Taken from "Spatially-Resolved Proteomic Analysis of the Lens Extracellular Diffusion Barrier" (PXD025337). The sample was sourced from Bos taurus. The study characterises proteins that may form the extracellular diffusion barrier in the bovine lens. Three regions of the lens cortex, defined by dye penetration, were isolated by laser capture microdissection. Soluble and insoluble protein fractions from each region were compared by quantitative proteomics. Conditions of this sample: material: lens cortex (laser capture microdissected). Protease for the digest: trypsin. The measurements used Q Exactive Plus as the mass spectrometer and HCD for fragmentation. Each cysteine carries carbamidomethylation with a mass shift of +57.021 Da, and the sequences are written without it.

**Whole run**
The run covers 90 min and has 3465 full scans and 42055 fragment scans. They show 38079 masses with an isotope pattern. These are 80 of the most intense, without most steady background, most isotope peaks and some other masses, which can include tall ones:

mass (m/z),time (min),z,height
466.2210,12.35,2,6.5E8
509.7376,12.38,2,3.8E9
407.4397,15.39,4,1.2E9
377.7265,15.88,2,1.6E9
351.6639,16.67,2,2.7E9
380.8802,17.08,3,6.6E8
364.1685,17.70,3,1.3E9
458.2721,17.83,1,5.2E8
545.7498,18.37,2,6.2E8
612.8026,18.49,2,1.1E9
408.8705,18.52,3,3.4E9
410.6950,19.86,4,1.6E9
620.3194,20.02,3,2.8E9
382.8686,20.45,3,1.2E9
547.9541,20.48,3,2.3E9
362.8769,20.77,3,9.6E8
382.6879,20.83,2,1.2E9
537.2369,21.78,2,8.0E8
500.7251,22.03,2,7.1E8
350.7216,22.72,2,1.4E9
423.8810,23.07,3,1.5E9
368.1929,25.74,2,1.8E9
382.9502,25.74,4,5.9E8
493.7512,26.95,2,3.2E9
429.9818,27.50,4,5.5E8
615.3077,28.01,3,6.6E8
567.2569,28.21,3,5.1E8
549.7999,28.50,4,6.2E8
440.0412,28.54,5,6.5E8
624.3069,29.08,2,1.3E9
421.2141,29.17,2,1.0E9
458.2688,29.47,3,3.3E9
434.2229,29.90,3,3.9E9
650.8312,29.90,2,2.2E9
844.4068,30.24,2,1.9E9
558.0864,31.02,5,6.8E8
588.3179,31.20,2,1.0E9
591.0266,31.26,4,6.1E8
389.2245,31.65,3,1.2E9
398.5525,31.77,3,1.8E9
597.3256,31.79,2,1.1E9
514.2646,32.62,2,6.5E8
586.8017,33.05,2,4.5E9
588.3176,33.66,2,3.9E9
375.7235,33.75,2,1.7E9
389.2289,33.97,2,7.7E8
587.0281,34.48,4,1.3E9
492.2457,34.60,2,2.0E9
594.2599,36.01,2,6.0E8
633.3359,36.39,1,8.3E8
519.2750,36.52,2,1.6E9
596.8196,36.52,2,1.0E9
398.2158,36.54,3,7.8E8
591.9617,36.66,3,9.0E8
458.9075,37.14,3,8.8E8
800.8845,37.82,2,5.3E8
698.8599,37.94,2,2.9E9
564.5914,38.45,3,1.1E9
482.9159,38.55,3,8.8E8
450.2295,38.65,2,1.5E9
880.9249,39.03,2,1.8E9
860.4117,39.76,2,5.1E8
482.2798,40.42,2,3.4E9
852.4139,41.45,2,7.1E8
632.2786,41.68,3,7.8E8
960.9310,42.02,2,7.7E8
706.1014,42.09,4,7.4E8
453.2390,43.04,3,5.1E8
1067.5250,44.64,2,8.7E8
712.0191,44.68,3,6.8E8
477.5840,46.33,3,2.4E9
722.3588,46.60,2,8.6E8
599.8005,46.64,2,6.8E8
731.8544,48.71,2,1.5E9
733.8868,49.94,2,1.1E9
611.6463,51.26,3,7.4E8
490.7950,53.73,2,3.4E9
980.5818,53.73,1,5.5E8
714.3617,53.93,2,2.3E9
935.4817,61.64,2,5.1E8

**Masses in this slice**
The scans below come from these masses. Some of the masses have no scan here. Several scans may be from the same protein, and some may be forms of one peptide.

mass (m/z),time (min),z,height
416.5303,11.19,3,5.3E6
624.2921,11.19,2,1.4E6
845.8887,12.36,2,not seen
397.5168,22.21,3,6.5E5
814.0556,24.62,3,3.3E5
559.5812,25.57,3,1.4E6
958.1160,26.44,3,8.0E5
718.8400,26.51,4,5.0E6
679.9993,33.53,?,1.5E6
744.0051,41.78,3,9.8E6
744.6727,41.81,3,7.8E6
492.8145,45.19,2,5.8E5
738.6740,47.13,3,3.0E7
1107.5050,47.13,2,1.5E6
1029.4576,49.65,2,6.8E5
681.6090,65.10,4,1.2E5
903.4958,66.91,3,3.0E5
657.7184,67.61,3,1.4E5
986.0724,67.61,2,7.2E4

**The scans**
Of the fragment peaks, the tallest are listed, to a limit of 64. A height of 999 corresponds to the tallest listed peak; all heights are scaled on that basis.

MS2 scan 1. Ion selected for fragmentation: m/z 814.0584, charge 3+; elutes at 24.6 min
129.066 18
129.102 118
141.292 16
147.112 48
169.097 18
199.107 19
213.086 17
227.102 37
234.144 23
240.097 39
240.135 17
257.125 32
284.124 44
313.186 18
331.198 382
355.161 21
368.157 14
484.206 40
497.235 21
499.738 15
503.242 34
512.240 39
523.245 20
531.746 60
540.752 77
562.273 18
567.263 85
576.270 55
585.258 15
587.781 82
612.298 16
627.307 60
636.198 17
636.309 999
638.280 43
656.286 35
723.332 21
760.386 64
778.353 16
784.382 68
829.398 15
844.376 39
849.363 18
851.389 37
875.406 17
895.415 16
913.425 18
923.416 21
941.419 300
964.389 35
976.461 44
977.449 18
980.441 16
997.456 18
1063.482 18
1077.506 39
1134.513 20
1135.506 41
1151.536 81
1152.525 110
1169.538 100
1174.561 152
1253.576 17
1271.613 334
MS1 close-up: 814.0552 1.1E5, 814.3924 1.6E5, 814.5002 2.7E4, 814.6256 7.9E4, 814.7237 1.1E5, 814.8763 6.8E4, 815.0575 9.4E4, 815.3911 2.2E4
Match: QQEKPEGAETAPPTTN(deam)GSIGDPSK
Confidence: almost certain
Source protein: LIM and cysteine-rich domains protein 1 (LMCD1, Q17QE2)
Matched peaks:
| m/z | ion |
|---|---|
| 147.112 | y1 |
| 234.144 | y2 |
| 331.198 | y3 |
| 503.242 | y5 |
| 760.386 | y8 |
| 875.406 | y9 |
| 976.461 | y10 |
| 1077.506 | y11 |
| 1174.561 | y12 |
| 587.781 | y12²⁺ |
| 1271.613 | y13 |
| 636.309 | y13²⁺ |
| 257.125 | b2 |
| 997.456 | b9 |
| 1169.538 | b11 |
| 129.102 | y1-H2O |
| 313.186 | y3-H2O |
| 627.307 | y13-H2O²⁺ |
| 778.353 | y16-NH3²⁺ |
| 240.097 | b2-NH3 |
| 368.157 | b3-H2O |
| 497.235 | b4-NH3 |
| 723.332 | b6-NH3 |
| 851.389 | b8-NH3 |
| 980.441 | b9-NH3 |
| 540.752 | b10-H2O²⁺ |
| 1151.536 | b11-H2O |
| 1152.525 | b11-NH3 |
| 576.270 | b11-H2O²⁺ |
| 129.066 | int(GA) |
| 169.097 | int(AP) |
| 199.107 | int(PT) |
| 213.086 | int(DP) |
| 227.102 | int(PE) |
| 284.124 | int(PEG) |
| 355.161 | int(PEGA) |
| 484.206 | int(PEGAE) |

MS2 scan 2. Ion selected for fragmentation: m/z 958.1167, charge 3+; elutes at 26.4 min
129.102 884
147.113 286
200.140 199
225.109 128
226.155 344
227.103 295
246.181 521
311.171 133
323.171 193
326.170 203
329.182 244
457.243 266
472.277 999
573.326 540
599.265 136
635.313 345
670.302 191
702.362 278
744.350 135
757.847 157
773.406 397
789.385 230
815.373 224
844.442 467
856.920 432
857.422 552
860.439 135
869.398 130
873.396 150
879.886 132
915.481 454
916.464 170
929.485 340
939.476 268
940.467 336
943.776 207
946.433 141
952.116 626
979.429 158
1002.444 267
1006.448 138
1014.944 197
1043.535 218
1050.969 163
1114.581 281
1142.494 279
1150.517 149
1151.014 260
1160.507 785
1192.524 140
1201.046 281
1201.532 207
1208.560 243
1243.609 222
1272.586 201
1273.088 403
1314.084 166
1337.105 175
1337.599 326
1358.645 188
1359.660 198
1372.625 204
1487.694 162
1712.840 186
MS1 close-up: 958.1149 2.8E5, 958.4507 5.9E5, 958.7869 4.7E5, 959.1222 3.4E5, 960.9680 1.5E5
Match: KAEGAGTEEEGTPKEN(deam)EAQAAAETPEVK
Confidence: almost certain
Source protein: Brain acid soluble protein 1 (BASP1, P80724)
Matched peaks:
| m/z | ion |
|---|---|
| 147.113 | y1 |
| 246.181 | y2 |
| 472.277 | y4 |
| 573.326 | y5 |
| 702.362 | y6 |
| 773.406 | y7 |
| 844.442 | y8 |
| 915.481 | y9 |
| 1043.535 | y10 |
| 1114.581 | y11 |
| 1243.609 | y12 |
| 1358.645 | y13 |
| 1487.694 | y14 |
| 1712.840 | y16 |
| 856.920 | y16²⁺ |
| 1208.560 | y23²⁺ |
| 1272.586 | y25²⁺ |
| 1337.105 | y26²⁺ |
| 1372.625 | y27²⁺ |
| 200.140 | b2 |
| 329.182 | b3 |
| 457.243 | b5 |
| 744.350 | b8 |
| 873.396 | b9 |
| 1002.444 | b10 |
| 1160.507 | b12 |
| 757.847 | b15²⁺ |
| 815.373 | b16²⁺ |
| 879.886 | b17²⁺ |
| 979.429 | b19²⁺ |
| 1014.944 | b20²⁺ |
| 1150.517 | b23²⁺ |
| 1201.046 | b24²⁺ |
| 1314.084 | b26²⁺ |
| 129.102 | y1-H2O |
| 311.171 | b3-H2O |
| 1142.494 | b12-H2O |
| 1006.448 | b20-NH3²⁺ |
| 1192.524 | b24-NH3²⁺ |
| 952.116 | parent-H2O³⁺ |
| 226.155 | int(PK) |
| 227.103 | int(PE) |
| 326.170 | int(PEV) |
| 599.265 | int(PKEN(deam)E) |
| 670.302 | int(PKEN(deam)EA) |
| 857.422 | y16²⁺ M+1 |
| 1151.014 | b23²⁺ M+1 |
| 1273.088 | y25²⁺ M+1 |
| 1337.599 | y26²⁺ M+1 |
| 1359.660 | y13 M+1 |

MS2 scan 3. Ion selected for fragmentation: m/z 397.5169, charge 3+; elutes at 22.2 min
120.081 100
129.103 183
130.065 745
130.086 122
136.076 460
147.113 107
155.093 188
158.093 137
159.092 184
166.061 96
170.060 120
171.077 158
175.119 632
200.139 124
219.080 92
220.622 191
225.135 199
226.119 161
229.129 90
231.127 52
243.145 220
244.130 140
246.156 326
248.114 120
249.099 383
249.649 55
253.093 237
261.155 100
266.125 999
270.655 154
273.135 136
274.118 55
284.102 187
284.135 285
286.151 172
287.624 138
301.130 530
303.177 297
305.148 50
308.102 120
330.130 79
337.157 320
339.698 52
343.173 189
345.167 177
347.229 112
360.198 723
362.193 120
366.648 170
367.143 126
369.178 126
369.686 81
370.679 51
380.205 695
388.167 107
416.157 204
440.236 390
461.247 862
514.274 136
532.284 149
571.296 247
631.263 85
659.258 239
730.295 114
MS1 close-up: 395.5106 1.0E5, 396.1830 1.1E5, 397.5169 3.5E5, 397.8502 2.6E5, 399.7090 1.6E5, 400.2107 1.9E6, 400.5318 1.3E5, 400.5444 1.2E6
Match: YHDWGATNAR
Confidence: almost certain
Source protein: Gamma-crystallin F (CRYGF, P23005)
Matched peaks:
| m/z | ion |
|---|---|
| 175.119 | y1 |
| 246.156 | y2 |
| 360.198 | y3 |
| 461.247 | y4 |
| 231.127 | y4²⁺ |
| 532.284 | y5 |
| 301.130 | b2 |
| 416.157 | b3 |
| 659.258 | b5 |
| 330.130 | b5²⁺ |
| 730.295 | b6 |
| 158.093 | y1-NH3 |
| 229.129 | y2-NH3 |
| 343.173 | y3-NH3 |
| 514.274 | y5-H2O |
| 571.296 | y6-H2O |
| 286.151 | y6-H2O²⁺ |
| 273.135 | a2 |
| 631.263 | a5 |
| 253.093 | int(HD) |
| 136.076 | immonium Y |
| 159.092 | immonium W |

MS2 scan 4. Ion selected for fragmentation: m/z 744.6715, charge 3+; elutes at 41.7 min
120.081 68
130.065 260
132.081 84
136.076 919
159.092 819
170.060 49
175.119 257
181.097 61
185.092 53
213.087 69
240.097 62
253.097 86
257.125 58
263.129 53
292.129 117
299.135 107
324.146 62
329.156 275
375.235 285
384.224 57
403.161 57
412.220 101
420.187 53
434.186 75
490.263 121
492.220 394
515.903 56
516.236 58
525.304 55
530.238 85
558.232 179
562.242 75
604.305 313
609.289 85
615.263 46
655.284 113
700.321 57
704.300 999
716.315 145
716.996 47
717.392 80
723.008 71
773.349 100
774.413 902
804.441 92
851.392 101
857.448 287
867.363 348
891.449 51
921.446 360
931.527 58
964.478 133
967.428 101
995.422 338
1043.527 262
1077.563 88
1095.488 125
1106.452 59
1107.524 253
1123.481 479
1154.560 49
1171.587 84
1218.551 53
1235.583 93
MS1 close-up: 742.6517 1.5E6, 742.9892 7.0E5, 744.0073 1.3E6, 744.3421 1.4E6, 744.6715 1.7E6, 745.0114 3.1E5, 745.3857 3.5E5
Match: RGDYPDYQQWM(ox)GLNDSIR via the M+2 peak
Confidence: almost certain
Source protein: Gamma-crystallin F (CRYGF, P23005)
Matched peaks:
| m/z | ion |
|---|---|
| 175.119 | y1 |
| 375.235 | y3 |
| 490.263 | y4 |
| 604.305 | y5 |
| 717.392 | y6 |
| 774.413 | y7 |
| 921.446 | y8 |
| 1107.524 | y9 |
| 1235.583 | y10 |
| 329.156 | b3 |
| 492.220 | b4 |
| 704.300 | b6 |
| 867.363 | b7 |
| 434.186 | b7²⁺ |
| 995.422 | b8 |
| 1123.481 | b9 |
| 562.242 | b9²⁺ |
| 655.284 | b10²⁺ |
| 857.448 | y8-CH4SO |
| 1043.527 | y9-CH4SO |
| 1171.587 | y10-CH4SO |
| 1218.551 | y10-NH3 |
| 609.289 | y10-H2O²⁺ |
| 1106.452 | b9-NH3 |
| 967.428 | a8 |
| 1095.488 | a9 |
| 185.092 | int(PD-CO) |
| 213.087 | int(PD) |
| 257.125 | int(QQ) |
| 292.129 | int(YQ) |
| 420.187 | int(YQQ) |
| 136.076 | immonium Y |
| 159.092 | immonium W |

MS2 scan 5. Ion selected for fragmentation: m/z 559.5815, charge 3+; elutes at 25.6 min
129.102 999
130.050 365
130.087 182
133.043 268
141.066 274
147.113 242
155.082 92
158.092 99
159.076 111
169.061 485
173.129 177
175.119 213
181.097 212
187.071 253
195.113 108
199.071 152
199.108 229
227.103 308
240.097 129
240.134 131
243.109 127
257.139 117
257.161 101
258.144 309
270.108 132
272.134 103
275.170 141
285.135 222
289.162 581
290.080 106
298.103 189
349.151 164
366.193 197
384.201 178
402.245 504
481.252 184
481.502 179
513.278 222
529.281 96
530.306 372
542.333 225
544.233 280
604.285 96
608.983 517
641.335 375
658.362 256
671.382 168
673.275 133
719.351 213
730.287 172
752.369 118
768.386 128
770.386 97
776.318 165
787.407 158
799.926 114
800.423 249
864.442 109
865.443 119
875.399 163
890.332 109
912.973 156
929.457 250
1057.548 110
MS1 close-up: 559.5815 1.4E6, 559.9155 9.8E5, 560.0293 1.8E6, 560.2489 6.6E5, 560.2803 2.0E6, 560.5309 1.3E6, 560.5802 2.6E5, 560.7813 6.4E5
Match: HFVCEGCEQQLGGR
Confidence: almost certain
Source protein: LIM and cysteine-rich domains protein 1 (LMCD1, Q17QE2)
Matched peaks:
| m/z | ion |
|---|---|
| 175.119 | y1 |
| 289.162 | y3 |
| 402.245 | y4 |
| 530.306 | y5 |
| 658.362 | y6 |
| 787.407 | y7 |
| 285.135 | b2 |
| 384.201 | b3 |
| 544.233 | b4 |
| 673.275 | b5 |
| 890.332 | b7 |
| 158.092 | y1-NH3 |
| 272.134 | y3-NH3 |
| 513.278 | y5-NH3 |
| 641.335 | y6-NH3 |
| 770.386 | y7-NH3 |
| 366.193 | b3-H2O |
| 257.139 | a2 |
| 133.043 | immonium C(cam) |

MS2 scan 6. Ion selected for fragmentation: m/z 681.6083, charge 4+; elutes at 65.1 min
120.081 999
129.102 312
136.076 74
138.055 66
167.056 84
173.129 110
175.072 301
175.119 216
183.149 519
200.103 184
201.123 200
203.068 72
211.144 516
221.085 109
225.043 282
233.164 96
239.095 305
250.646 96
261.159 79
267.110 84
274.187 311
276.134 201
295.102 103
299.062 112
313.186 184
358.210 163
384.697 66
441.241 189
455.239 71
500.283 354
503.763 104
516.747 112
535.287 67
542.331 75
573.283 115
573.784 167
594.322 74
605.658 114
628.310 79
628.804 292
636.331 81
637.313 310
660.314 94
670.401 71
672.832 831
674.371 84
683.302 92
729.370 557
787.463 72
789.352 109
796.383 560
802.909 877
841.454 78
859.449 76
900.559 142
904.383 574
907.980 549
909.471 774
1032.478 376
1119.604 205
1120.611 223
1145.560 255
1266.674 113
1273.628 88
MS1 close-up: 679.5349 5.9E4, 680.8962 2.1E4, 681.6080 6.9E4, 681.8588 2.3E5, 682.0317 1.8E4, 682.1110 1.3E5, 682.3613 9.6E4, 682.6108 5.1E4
Match: DSTIEHLLPLFLAQLKDECPEVR
Confidence: almost certain
Source protein: Serine/threonine-protein phosphatase 2A 65 kDa regulatory subunit A alpha isoform (PPP2R1A, Q32PI5)
Matched peaks:
| m/z | ion |
|---|---|
| 175.119 | y1 |
| 274.187 | y2 |
| 500.283 | y4 |
| 250.646 | y4²⁺ |
| 660.314 | y5 |
| 789.352 | y6 |
| 904.383 | y7 |
| 1032.478 | y8 |
| 516.747 | y8²⁺ |
| 1145.560 | y9 |
| 573.283 | y9²⁺ |
| 1273.628 | y10 |
| 637.313 | y10²⁺ |
| 672.832 | y11²⁺ |
| 729.370 | y12²⁺ |
| 802.909 | y13²⁺ |
| 859.449 | y14²⁺ |
| 907.980 | y15²⁺ |
| 605.658 | y15³⁺ |
| 203.068 | b2 |
| 683.302 | b6 |
| 796.383 | b7 |
| 909.471 | b8 |
| 455.239 | b8²⁺ |
| 503.763 | b9²⁺ |
| 1119.604 | b10 |
| 1266.674 | b11 |
| 628.310 | y10-H2O²⁺ |
| 628.804 | y10-NH3²⁺ |
| 175.072 | a2 |
| 183.149 | int(LP-CO) |
| 200.103 | int(AQ) |
| 211.144 | int(LP) |
| 233.164 | int(LF-CO) |
| 261.159 | int(LF) |
| 267.110 | int(EH) |
| 313.186 | int(LAQ) |
| 358.210 | int(PLF) |
| 542.331 | int(PLFLA) |
| 120.081 | immonium F |
| 1120.611 | b10 M+1 |

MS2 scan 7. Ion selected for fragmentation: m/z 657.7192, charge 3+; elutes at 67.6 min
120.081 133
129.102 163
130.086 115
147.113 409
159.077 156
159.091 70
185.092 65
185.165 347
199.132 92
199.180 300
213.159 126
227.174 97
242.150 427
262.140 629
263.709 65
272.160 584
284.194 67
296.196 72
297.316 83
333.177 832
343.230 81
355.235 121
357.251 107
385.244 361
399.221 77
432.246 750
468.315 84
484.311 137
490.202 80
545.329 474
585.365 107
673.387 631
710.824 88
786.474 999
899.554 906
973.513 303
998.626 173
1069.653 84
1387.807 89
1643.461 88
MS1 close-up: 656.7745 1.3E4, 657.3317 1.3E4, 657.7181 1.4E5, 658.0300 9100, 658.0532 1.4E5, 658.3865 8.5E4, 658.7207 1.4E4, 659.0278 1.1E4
Match: TGIIVTTSEAVLLQLVADK
Confidence: almost certain
Source protein: Isochorismatase domain-containing protein 1 (ISOC1, A6QLY4)
Matched peaks:
| m/z | ion |
|---|---|
| 147.113 | y1 |
| 262.140 | y2 |
| 333.177 | y3 |
| 432.246 | y4 |
| 545.329 | y5 |
| 673.387 | y6 |
| 786.474 | y7 |
| 899.554 | y8 |
| 998.626 | y9 |
| 1069.653 | y10 |
| 159.077 | b2 |
| 272.160 | b3 |
| 385.244 | b4 |
| 484.311 | b5 |
| 585.365 | b6 |
| 973.513 | b10 |
| 129.102 | y1-H2O |
| 130.086 | y1-NH3 |
| 357.251 | a4 |
| 185.165 | int(IV-CO) |
| 199.180 | int(II-CO) |
| 213.159 | int(IV) |
| 227.174 | int(II) |
| 242.150 | int(LQ) |
| 284.194 | int(GII) |
| 355.235 | int(LLQ) |
| 399.221 | int(LVAD) |
| 468.315 | int(LLQL) |

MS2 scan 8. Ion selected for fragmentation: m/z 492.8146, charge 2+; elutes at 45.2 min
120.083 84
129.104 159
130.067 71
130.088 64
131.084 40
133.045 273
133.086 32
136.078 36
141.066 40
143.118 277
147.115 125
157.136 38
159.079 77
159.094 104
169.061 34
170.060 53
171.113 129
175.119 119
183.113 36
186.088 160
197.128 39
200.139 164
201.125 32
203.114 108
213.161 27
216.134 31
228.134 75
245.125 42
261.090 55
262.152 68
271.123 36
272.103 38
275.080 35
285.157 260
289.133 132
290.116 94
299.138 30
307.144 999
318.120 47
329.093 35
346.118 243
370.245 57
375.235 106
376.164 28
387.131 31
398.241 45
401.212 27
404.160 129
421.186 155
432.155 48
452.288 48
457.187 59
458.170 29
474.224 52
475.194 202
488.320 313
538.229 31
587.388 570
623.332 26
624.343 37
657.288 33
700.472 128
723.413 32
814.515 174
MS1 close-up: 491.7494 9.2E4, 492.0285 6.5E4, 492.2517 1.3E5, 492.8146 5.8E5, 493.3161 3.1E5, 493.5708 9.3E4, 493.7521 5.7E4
Match: GLNIVLISR
Confidence: almost certain
Source protein: Inactive hydroxysteroid dehydrogenase-like protein 1 (HSDL1, A5PJF6)
Matched peaks:
| m/z | ion |
|---|---|
| 175.119 | y1 |
| 262.152 | y2 |
| 375.235 | y3 |
| 488.320 | y4 |
| 587.388 | y5 |
| 700.472 | y6 |
| 814.515 | y7 |
| 171.113 | b2 |
| 285.157 | b3 |
| 398.241 | b4 |
| 245.125 | y2-NH3 |
| 143.118 | a2 |
| 370.245 | a4 |

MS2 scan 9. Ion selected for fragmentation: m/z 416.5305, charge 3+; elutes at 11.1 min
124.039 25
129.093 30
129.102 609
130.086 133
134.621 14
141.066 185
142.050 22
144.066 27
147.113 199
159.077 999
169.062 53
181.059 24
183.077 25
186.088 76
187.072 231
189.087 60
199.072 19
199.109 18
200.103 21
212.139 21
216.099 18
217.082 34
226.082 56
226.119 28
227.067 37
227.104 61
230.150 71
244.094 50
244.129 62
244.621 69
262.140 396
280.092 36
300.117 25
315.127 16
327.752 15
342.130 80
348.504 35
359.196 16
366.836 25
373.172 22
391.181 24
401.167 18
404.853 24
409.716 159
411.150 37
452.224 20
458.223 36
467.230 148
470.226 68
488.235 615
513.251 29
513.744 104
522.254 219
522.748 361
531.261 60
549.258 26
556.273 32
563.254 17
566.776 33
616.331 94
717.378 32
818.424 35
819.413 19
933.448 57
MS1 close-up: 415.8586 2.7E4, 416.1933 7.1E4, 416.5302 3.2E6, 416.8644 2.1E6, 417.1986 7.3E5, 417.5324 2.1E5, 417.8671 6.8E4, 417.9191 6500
Match: DAQDTTKPEDK
Confidence: almost certain
Source protein: Brain acid soluble protein 1 (BASP1, P80724)
Matched peaks:
| m/z | ion |
|---|---|
| 147.113 | y1 |
| 262.140 | y2 |
| 391.181 | y3 |
| 488.235 | y4 |
| 244.621 | y4²⁺ |
| 616.331 | y5 |
| 717.378 | y6 |
| 359.196 | y6²⁺ |
| 818.424 | y7 |
| 409.716 | y7²⁺ |
| 933.448 | y8 |
| 467.230 | y8²⁺ |
| 531.261 | y9²⁺ |
| 566.776 | y10²⁺ |
| 187.072 | b2 |
| 315.127 | b3 |
| 129.102 | y1-H2O |
| 130.086 | y1-NH3 |
| 244.129 | y2-H2O |
| 373.172 | y3-H2O |
| 470.226 | y4-H2O |
| 458.223 | y8-H2O²⁺ |
| 522.254 | y9-H2O²⁺ |
| 522.748 | y9-NH3²⁺ |
| 169.062 | b2-H2O |
| 159.077 | a2 |
| 189.087 | int(DT-CO) |
| 199.072 | int(DT-H2O) |
| 199.109 | int(PE-CO) |
| 200.103 | int(AQ) |
| 212.139 | int(TK-H2O) |
| 216.099 | int(QD-CO) |
| 217.082 | int(DT) |
| 227.104 | int(PE) |
| 230.150 | int(TK) |
| 244.094 | int(QD) |
| 342.130 | int(PED) |

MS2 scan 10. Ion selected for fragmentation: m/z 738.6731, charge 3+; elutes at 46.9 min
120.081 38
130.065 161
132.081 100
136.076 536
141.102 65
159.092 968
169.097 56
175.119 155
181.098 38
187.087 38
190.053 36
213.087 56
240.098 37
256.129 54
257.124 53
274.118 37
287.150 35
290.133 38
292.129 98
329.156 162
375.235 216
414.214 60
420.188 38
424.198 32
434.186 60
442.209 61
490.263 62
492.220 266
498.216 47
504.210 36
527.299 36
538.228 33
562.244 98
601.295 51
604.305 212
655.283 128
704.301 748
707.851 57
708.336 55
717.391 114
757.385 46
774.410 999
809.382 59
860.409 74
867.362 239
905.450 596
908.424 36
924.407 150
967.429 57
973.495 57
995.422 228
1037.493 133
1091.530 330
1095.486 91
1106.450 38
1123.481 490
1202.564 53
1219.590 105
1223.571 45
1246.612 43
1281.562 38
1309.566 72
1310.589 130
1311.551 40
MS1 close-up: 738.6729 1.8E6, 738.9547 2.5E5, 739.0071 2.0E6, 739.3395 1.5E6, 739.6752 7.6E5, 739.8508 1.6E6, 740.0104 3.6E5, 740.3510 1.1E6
Match: RGDYPDYQQWMGLNDSIR
Confidence: almost certain
Source protein: Gamma-crystallin F (CRYGF, P23005)
Matched peaks:
| m/z | ion |
|---|---|
| 175.119 | y1 |
| 375.235 | y3 |
| 490.263 | y4 |
| 604.305 | y5 |
| 717.391 | y6 |
| 774.410 | y7 |
| 905.450 | y8 |
| 1091.530 | y9 |
| 1219.590 | y10 |
| 329.156 | b3 |
| 492.220 | b4 |
| 704.301 | b6 |
| 867.362 | b7 |
| 434.186 | b7²⁺ |
| 995.422 | b8 |
| 498.216 | b8²⁺ |
| 1123.481 | b9 |
| 562.244 | b9²⁺ |
| 1309.566 | b10 |
| 655.283 | b10²⁺ |
| 757.385 | y7-NH3 |
| 1202.564 | y10-NH3 |
| 601.295 | y10-H2O²⁺ |
| 1106.450 | b9-NH3 |
| 967.429 | a8 |
| 1095.486 | a9 |
| 1281.562 | a10 |
| 213.087 | int(PD) |
| 257.124 | int(QQ) |
| 292.129 | int(YQ) |
| 420.188 | int(YQQ) |
| 504.210 | int(PDYQ) |
| 136.076 | immonium Y |
| 159.092 | immonium W |

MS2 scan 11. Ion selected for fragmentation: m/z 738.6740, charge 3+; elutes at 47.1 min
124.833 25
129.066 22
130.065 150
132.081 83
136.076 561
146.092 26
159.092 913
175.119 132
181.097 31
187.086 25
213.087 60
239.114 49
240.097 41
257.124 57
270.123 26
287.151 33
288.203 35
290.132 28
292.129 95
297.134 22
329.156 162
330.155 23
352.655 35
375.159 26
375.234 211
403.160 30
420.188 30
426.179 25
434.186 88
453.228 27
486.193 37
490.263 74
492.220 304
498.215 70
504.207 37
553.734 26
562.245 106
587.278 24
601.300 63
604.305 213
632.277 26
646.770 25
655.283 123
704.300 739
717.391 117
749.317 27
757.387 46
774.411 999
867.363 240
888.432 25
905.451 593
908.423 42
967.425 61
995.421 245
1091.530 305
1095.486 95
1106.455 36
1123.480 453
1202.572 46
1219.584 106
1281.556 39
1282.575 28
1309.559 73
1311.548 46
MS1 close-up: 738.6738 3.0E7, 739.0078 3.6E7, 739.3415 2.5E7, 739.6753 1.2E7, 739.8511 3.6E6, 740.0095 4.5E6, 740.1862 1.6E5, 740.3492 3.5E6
Same precursor as scan 10 and at about the same time. Recurring here: that scan's y3, y4, y5, y6, y7, y8, y9 and y10.
Match: RGDYPDYQQWMGLNDSIR
Confidence: almost certain
Source protein: Gamma-crystallin F (CRYGF, P23005)
Matched peaks:
| m/z | ion |
|---|---|
| 175.119 | y1 |
| 288.203 | y2 |
| 375.234 | y3 |
| 490.263 | y4 |
| 604.305 | y5 |
| 717.391 | y6 |
| 774.411 | y7 |
| 905.451 | y8 |
| 453.228 | y8²⁺ |
| 1091.530 | y9 |
| 1219.584 | y10 |
| 329.156 | b3 |
| 492.220 | b4 |
| 704.300 | b6 |
| 352.655 | b6²⁺ |
| 867.363 | b7 |
| 434.186 | b7²⁺ |
| 995.421 | b8 |
| 498.215 | b8²⁺ |
| 1123.480 | b9 |
| 562.245 | b9²⁺ |
| 1309.559 | b10 |
| 655.283 | b10²⁺ |
| 749.317 | b12²⁺ |
| 587.278 | y5-NH3 |
| 757.387 | y7-NH3 |
| 888.432 | y8-NH3 |
| 1202.572 | y10-NH3 |
| 1106.455 | b9-NH3 |
| 553.734 | b9-NH3²⁺ |
| 646.770 | b10-NH3²⁺ |
| 967.425 | a8 |
| 1095.486 | a9 |
| 1281.556 | a10 |
| 213.087 | int(PD) |
| 257.124 | int(QQ) |
| 292.129 | int(YQ) |
| 420.188 | int(YQQ) |
| 504.207 | int(PDYQ) |
| 136.076 | immonium Y |
| 159.092 | immonium W |

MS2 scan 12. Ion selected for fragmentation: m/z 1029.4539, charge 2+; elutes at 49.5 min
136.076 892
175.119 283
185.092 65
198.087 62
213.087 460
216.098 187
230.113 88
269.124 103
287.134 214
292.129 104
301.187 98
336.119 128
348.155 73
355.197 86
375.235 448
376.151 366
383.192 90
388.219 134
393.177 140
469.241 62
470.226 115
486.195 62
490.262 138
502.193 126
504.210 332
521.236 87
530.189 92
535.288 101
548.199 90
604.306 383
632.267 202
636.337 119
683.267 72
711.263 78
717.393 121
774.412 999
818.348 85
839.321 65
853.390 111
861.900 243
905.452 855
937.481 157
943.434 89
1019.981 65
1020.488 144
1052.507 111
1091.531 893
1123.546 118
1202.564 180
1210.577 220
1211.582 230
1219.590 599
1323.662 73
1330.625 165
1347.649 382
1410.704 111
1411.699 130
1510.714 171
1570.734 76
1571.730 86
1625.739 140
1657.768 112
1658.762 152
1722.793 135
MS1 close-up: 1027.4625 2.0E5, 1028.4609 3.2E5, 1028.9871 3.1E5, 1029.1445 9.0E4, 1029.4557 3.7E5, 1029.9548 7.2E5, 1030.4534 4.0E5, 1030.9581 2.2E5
Against scan 10, this peptide measures about 156.10 Da lighter. The peaks in common include that scan's y3, y4, y5, y6, y7, y8, y9 and y10. Moved by the same mass: that scan's b4 to 336.119 (b3 here), b6 to 548.199 (b5 here), b7 to 711.263 (b6 here), b8 to 839.321 (b7 here).
Match: GDYPDYQQWMGLNDSIR
Confidence: almost certain
Source protein: Gamma-crystallin F (CRYGF, P23005)
Matched peaks:
| m/z | ion |
|---|---|
| 175.119 | y1 |
| 375.235 | y3 |
| 490.262 | y4 |
| 604.306 | y5 |
| 717.393 | y6 |
| 774.412 | y7 |
| 905.452 | y8 |
| 1091.531 | y9 |
| 1219.590 | y10 |
| 1347.649 | y11 |
| 1510.714 | y12 |
| 1625.739 | y13 |
| 1722.793 | y14 |
| 861.900 | y14²⁺ |
| 943.434 | y15²⁺ |
| 336.119 | b3 |
| 548.199 | b5 |
| 711.263 | b6 |
| 839.321 | b7 |
| 1202.564 | y10-NH3 |
| 1330.625 | y11-NH3 |
| 853.390 | y14-NH3²⁺ |
| 530.189 | b5-H2O |
| 683.267 | a6 |
| 185.092 | int(PD-CO) |
| 213.087 | int(PD) |
| 292.129 | int(YQ) |
| 376.151 | int(DYP) |
| 504.210 | int(PDYQ) |
| 632.267 | int(PDYQQ) |
| 818.348 | int(PDYQQW) |
| 136.076 | immonium Y |

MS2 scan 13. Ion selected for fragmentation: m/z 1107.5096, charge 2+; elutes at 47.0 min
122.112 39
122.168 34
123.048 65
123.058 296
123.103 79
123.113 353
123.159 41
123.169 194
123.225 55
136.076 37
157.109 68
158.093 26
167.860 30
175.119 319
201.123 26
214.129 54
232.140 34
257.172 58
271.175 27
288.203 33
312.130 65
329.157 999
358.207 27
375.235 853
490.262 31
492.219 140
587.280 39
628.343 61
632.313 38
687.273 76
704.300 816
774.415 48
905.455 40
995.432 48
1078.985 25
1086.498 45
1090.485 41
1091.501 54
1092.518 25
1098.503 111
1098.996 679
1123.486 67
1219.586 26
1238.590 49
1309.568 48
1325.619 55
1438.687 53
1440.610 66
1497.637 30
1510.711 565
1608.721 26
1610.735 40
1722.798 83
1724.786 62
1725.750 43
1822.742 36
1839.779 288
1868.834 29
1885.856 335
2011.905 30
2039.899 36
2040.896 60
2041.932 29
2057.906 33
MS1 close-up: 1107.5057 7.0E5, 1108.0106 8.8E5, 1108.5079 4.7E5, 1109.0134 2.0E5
The same neutral mass as scan 11, in a different charge state and at about the same time. Shared peaks include scan 11's b10, y1, y2, y3, y4, y7, y8 and y10.
Match: RGDYPDYQQWMGLNDSIR
Confidence: almost certain
Source protein: Gamma-crystallin F (CRYGF, P23005)
Matched peaks:
| m/z | ion |
|---|---|
| 175.119 | y1 |
| 288.203 | y2 |
| 375.235 | y3 |
| 490.262 | y4 |
| 774.415 | y7 |
| 905.455 | y8 |
| 1219.586 | y10 |
| 1510.711 | y12 |
| 1722.798 | y14 |
| 1885.856 | y15 |
| 2057.906 | y17 |
| 214.129 | b2 |
| 329.157 | b3 |
| 492.219 | b4 |
| 704.300 | b6 |
| 995.432 | b8 |
| 1123.486 | b9 |
| 1309.568 | b10 |
| 1440.610 | b11 |
| 1497.637 | b12 |
| 1610.735 | b13 |
| 1839.779 | b15 |
| 2039.899 | b17 |
| 157.109 | y1-H2O |
| 158.093 | y1-NH3 |
| 271.175 | y2-NH3 |
| 358.207 | y3-NH3 |
| 587.280 | y5-NH3 |
| 1608.721 | y13-NH3 |
| 1868.834 | y15-NH3 |
| 2040.896 | y17-NH3 |
| 312.130 | b3-NH3 |
| 687.273 | b6-NH3 |
| 1822.742 | b15-NH3 |
| 2011.905 | a17 |
| 1098.503 | parent-H2O²⁺ |
| 1098.996 | parent-NH3²⁺ |
| 201.123 | int(SI) |
| 136.076 | immonium Y |

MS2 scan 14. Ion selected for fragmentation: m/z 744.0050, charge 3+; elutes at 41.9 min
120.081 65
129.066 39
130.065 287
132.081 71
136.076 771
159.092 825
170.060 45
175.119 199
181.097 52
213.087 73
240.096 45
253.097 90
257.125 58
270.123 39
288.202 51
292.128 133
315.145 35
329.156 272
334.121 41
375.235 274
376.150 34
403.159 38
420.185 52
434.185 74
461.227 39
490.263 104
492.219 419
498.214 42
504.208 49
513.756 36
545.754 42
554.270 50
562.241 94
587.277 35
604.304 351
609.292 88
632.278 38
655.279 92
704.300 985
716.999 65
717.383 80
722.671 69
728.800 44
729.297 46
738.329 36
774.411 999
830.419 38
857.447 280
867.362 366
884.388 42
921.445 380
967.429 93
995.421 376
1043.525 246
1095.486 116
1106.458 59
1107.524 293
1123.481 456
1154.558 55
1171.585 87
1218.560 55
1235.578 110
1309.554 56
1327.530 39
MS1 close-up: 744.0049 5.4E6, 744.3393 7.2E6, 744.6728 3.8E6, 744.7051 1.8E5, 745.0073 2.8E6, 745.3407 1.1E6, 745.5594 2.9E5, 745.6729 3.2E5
Against scan 13, the neutral mass is about 15.99 Da heavier. Recurring here: that scan's b8, b9, b10, y1, y2, y3, y4 and y7. Shifted by that mass: scan 13's y8 to 921.445, y10 to 1235.578.
Match: RGDYPDYQQWM(ox)GLNDSIR
Confidence: almost certain
Source protein: Gamma-crystallin F (CRYGF, P23005)
Matched peaks:
| m/z | ion |
|---|---|
| 175.119 | y1 |
| 288.202 | y2 |
| 375.235 | y3 |
| 490.263 | y4 |
| 604.304 | y5 |
| 717.383 | y6 |
| 774.411 | y7 |
| 921.445 | y8 |
| 461.227 | y8²⁺ |
| 1107.524 | y9 |
| 554.270 | y9²⁺ |
| 1235.578 | y10 |
| 329.156 | b3 |
| 492.219 | b4 |
| 704.300 | b6 |
| 867.362 | b7 |
| 434.185 | b7²⁺ |
| 995.421 | b8 |
| 498.214 | b8²⁺ |
| 1123.481 | b9 |
| 562.241 | b9²⁺ |
| 1309.554 | b10 |
| 655.279 | b10²⁺ |
| 728.800 | b11²⁺ |
| 587.277 | y5-NH3 |
| 857.447 | y8-CH4SO |
| 1043.525 | y9-CH4SO |
| 545.754 | y9-NH3²⁺ |
| 1171.585 | y10-CH4SO |
| 1218.560 | y10-NH3 |
| 609.292 | y10-H2O²⁺ |
| 1106.458 | b9-NH3 |
| 967.429 | a8 |
| 1095.486 | a9 |
| 722.671 | parent-CH4SO³⁺ |
| 738.329 | parent-NH3³⁺ |
| 213.087 | int(PD) |
| 257.125 | int(QQ) |
| 292.128 | int(YQ) |
| 315.145 | int(QW) |
| 334.121 | int(WM(ox)) |
| 376.150 | int(DYP) |
| 420.185 | int(YQQ) |
| 504.208 | int(PDYQ) |
| 136.076 | immonium Y |
| 159.092 | immonium W |
| 729.297 | b11²⁺ M+1 |

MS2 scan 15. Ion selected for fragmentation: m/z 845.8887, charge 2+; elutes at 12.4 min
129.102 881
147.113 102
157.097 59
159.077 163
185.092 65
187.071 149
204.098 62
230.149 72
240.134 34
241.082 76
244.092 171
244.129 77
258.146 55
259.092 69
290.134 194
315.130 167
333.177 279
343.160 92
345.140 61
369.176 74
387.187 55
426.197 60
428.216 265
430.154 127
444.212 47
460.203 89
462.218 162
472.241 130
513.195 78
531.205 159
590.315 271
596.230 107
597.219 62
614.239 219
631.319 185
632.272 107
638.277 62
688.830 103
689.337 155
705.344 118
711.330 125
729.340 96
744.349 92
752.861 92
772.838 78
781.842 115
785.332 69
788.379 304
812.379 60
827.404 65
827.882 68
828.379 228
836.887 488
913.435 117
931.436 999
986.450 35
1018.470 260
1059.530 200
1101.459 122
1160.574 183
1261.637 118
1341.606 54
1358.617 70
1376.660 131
Relative to scan 9, the neutral mass is about 443.19 Da heavier. The peaks in common include that scan's b2, b3 and y1. Moved by the same mass: that scan's y2 to 705.344 (y6 here), y4 to 931.436 (y8 here), y5 to 1059.530 (y9 here), y6 to 1160.574 (y10 here), y7 to 1261.637 (y11 here).
Match: DAQDTTKPEDKEGEK
Confidence: highly likely
Source protein: Brain acid soluble protein 1 (BASP1, P80724)
Matched peaks:
| m/z | ion |
|---|---|
| 147.113 | y1 |
| 333.177 | y3 |
| 462.218 | y4 |
| 590.315 | y5 |
| 705.344 | y6 |
| 931.436 | y8 |
| 1059.530 | y9 |
| 1160.574 | y10 |
| 1261.637 | y11 |
| 631.319 | y11²⁺ |
| 1376.660 | y12 |
| 688.830 | y12²⁺ |
| 752.861 | y13²⁺ |
| 788.379 | y14²⁺ |
| 187.071 | b2 |
| 315.130 | b3 |
| 430.154 | b4 |
| 531.205 | b5 |
| 986.450 | b9 |
| 1101.459 | b10 |
| 1358.617 | b12 |
| 772.838 | b14²⁺ |
| 129.102 | y1-H2O |
| 258.146 | y2-H2O |
| 444.212 | y4-H2O |
| 913.435 | y8-H2O |
| 744.349 | y13-NH3²⁺ |
| 513.195 | b5-H2O |
| 614.239 | b6-H2O |
| 159.077 | a2 |
| 836.887 | parent-H2O²⁺ |
| 230.149 | int(TK) |
| 244.092 | int(QD) |
| 244.129 | int(DK) |
| 345.140 | int(QDT) |
| 689.337 | y12²⁺ M+1 |

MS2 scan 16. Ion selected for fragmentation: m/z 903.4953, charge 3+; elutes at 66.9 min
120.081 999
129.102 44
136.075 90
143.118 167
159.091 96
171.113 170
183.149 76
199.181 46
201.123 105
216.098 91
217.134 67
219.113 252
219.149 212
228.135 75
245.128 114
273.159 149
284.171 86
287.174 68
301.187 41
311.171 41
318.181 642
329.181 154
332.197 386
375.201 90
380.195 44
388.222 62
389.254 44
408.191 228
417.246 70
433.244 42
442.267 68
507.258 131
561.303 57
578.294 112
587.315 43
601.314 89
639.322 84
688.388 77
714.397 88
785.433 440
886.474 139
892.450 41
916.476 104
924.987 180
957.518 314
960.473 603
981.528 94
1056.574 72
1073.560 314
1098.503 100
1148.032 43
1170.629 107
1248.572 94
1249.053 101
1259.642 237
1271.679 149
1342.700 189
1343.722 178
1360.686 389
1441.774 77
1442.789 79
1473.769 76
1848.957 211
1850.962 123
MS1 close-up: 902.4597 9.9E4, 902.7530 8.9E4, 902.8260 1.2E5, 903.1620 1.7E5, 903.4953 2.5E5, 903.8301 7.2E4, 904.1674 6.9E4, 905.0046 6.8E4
Match: GIFVQSLIPFYVATNVATPGSFLHK via the M+2 peak
Confidence: almost certain
Source protein: Inactive hydroxysteroid dehydrogenase-like protein 1 (HSDL1, A5PJF6)
Matched peaks:
| m/z | ion |
|---|---|
| 284.171 | y2 |
| 688.388 | y6 |
| 785.433 | y7 |
| 886.474 | y8 |
| 957.518 | y9 |
| 1056.574 | y10 |
| 1170.629 | y11 |
| 1271.679 | y12 |
| 1342.700 | y13 |
| 1441.774 | y14 |
| 1848.957 | y17 |
| 924.987 | y17²⁺ |
| 981.528 | y18²⁺ |
| 171.113 | b2 |
| 318.181 | b3 |
| 417.246 | b4 |
| 129.102 | y1-H2O |
| 916.476 | y17-NH3²⁺ |
| 143.118 | a2 |
| 389.254 | a4 |
| 201.123 | int(SL) |
| 216.098 | int(QS) |
| 217.134 | int(PF-CO) |
| 228.135 | int(VQ) |
| 245.128 | int(PF) |
| 311.171 | int(QSL-H2O) |
| 329.181 | int(QSL) |
| 375.201 | int(FVQ) |
| 408.191 | int(PFY) |
| 442.267 | int(QSLI) |
| 507.258 | int(PFYV) |
| 578.294 | int(PFYVA) |
| 639.322 | int(PGSFLH) |
| 120.081 | immonium F |
| 136.075 | immonium Y |
| 1442.789 | y14 M+1 |

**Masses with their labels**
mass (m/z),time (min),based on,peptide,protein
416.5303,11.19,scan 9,DAQDTTKPEDK,BASP1
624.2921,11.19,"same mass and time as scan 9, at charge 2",DAQDTTKPEDK,BASP1
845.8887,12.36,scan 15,DAQDTTKPEDKEGEK,BASP1
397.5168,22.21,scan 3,YHDWGATNAR,CRYGF
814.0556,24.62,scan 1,QQEKPEGAETAPPTTN(deam)GSIGDPSK,LMCD1
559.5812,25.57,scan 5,HFVCEGCEQQLGGR,LMCD1
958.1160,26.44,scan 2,KAEGAGTEEEGTPKEN(deam)EAQAAAETPEVK,BASP1
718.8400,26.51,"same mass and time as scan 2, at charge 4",KAEGAGTEEEGTPKEN(deam)EAQAAAETPEVK,BASP1
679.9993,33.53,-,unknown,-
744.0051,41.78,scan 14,RGDYPDYQQWM(ox)GLNDSIR,CRYGF
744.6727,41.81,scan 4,RGDYPDYQQWM(ox)GLNDSIR via the M+2 peak,CRYGF
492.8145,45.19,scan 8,GLNIVLISR,HSDL1
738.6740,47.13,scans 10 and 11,RGDYPDYQQWMGLNDSIR,CRYGF
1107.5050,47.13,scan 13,RGDYPDYQQWMGLNDSIR,CRYGF
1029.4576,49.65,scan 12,GDYPDYQQWMGLNDSIR,CRYGF
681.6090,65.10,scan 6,DSTIEHLLPLFLAQLKDECPEVR,PPP2R1A
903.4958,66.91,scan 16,GIFVQSLIPFYVATNVATPGSFLHK via the M+2 peak,HSDL1
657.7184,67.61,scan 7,TGIIVTTSEAVLLQLVADK,ISOC1
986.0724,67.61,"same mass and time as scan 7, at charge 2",TGIIVTTSEAVLLQLVADK,ISOC1

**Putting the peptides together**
- Scans 1 and 5: 2 peptides of LIM and cysteine-rich domains protein 1 (LMCD1, Q17QE2). These scans cover residues 214-237 and 330-343 of its 363 residues.
- Scans 2, 9 and 15: 3 peptides of Brain acid soluble protein 1 (BASP1, P80724). These scans cover residues 25-52 and 62-76 of its 227 residues.
- Scans 3, 4, 10, 11, 12, 13 and 14: 3 peptides of Gamma-crystallin F (CRYGF, P23005). These scans cover residues 60-77 and 154-163 of its 174 residues.
- Scans 8 and 16: 2 peptides of Inactive hydroxysteroid dehydrogenase-like protein 1 (HSDL1, A5PJF6). These scans cover residues 91-99 and 240-264 of its 330 residues.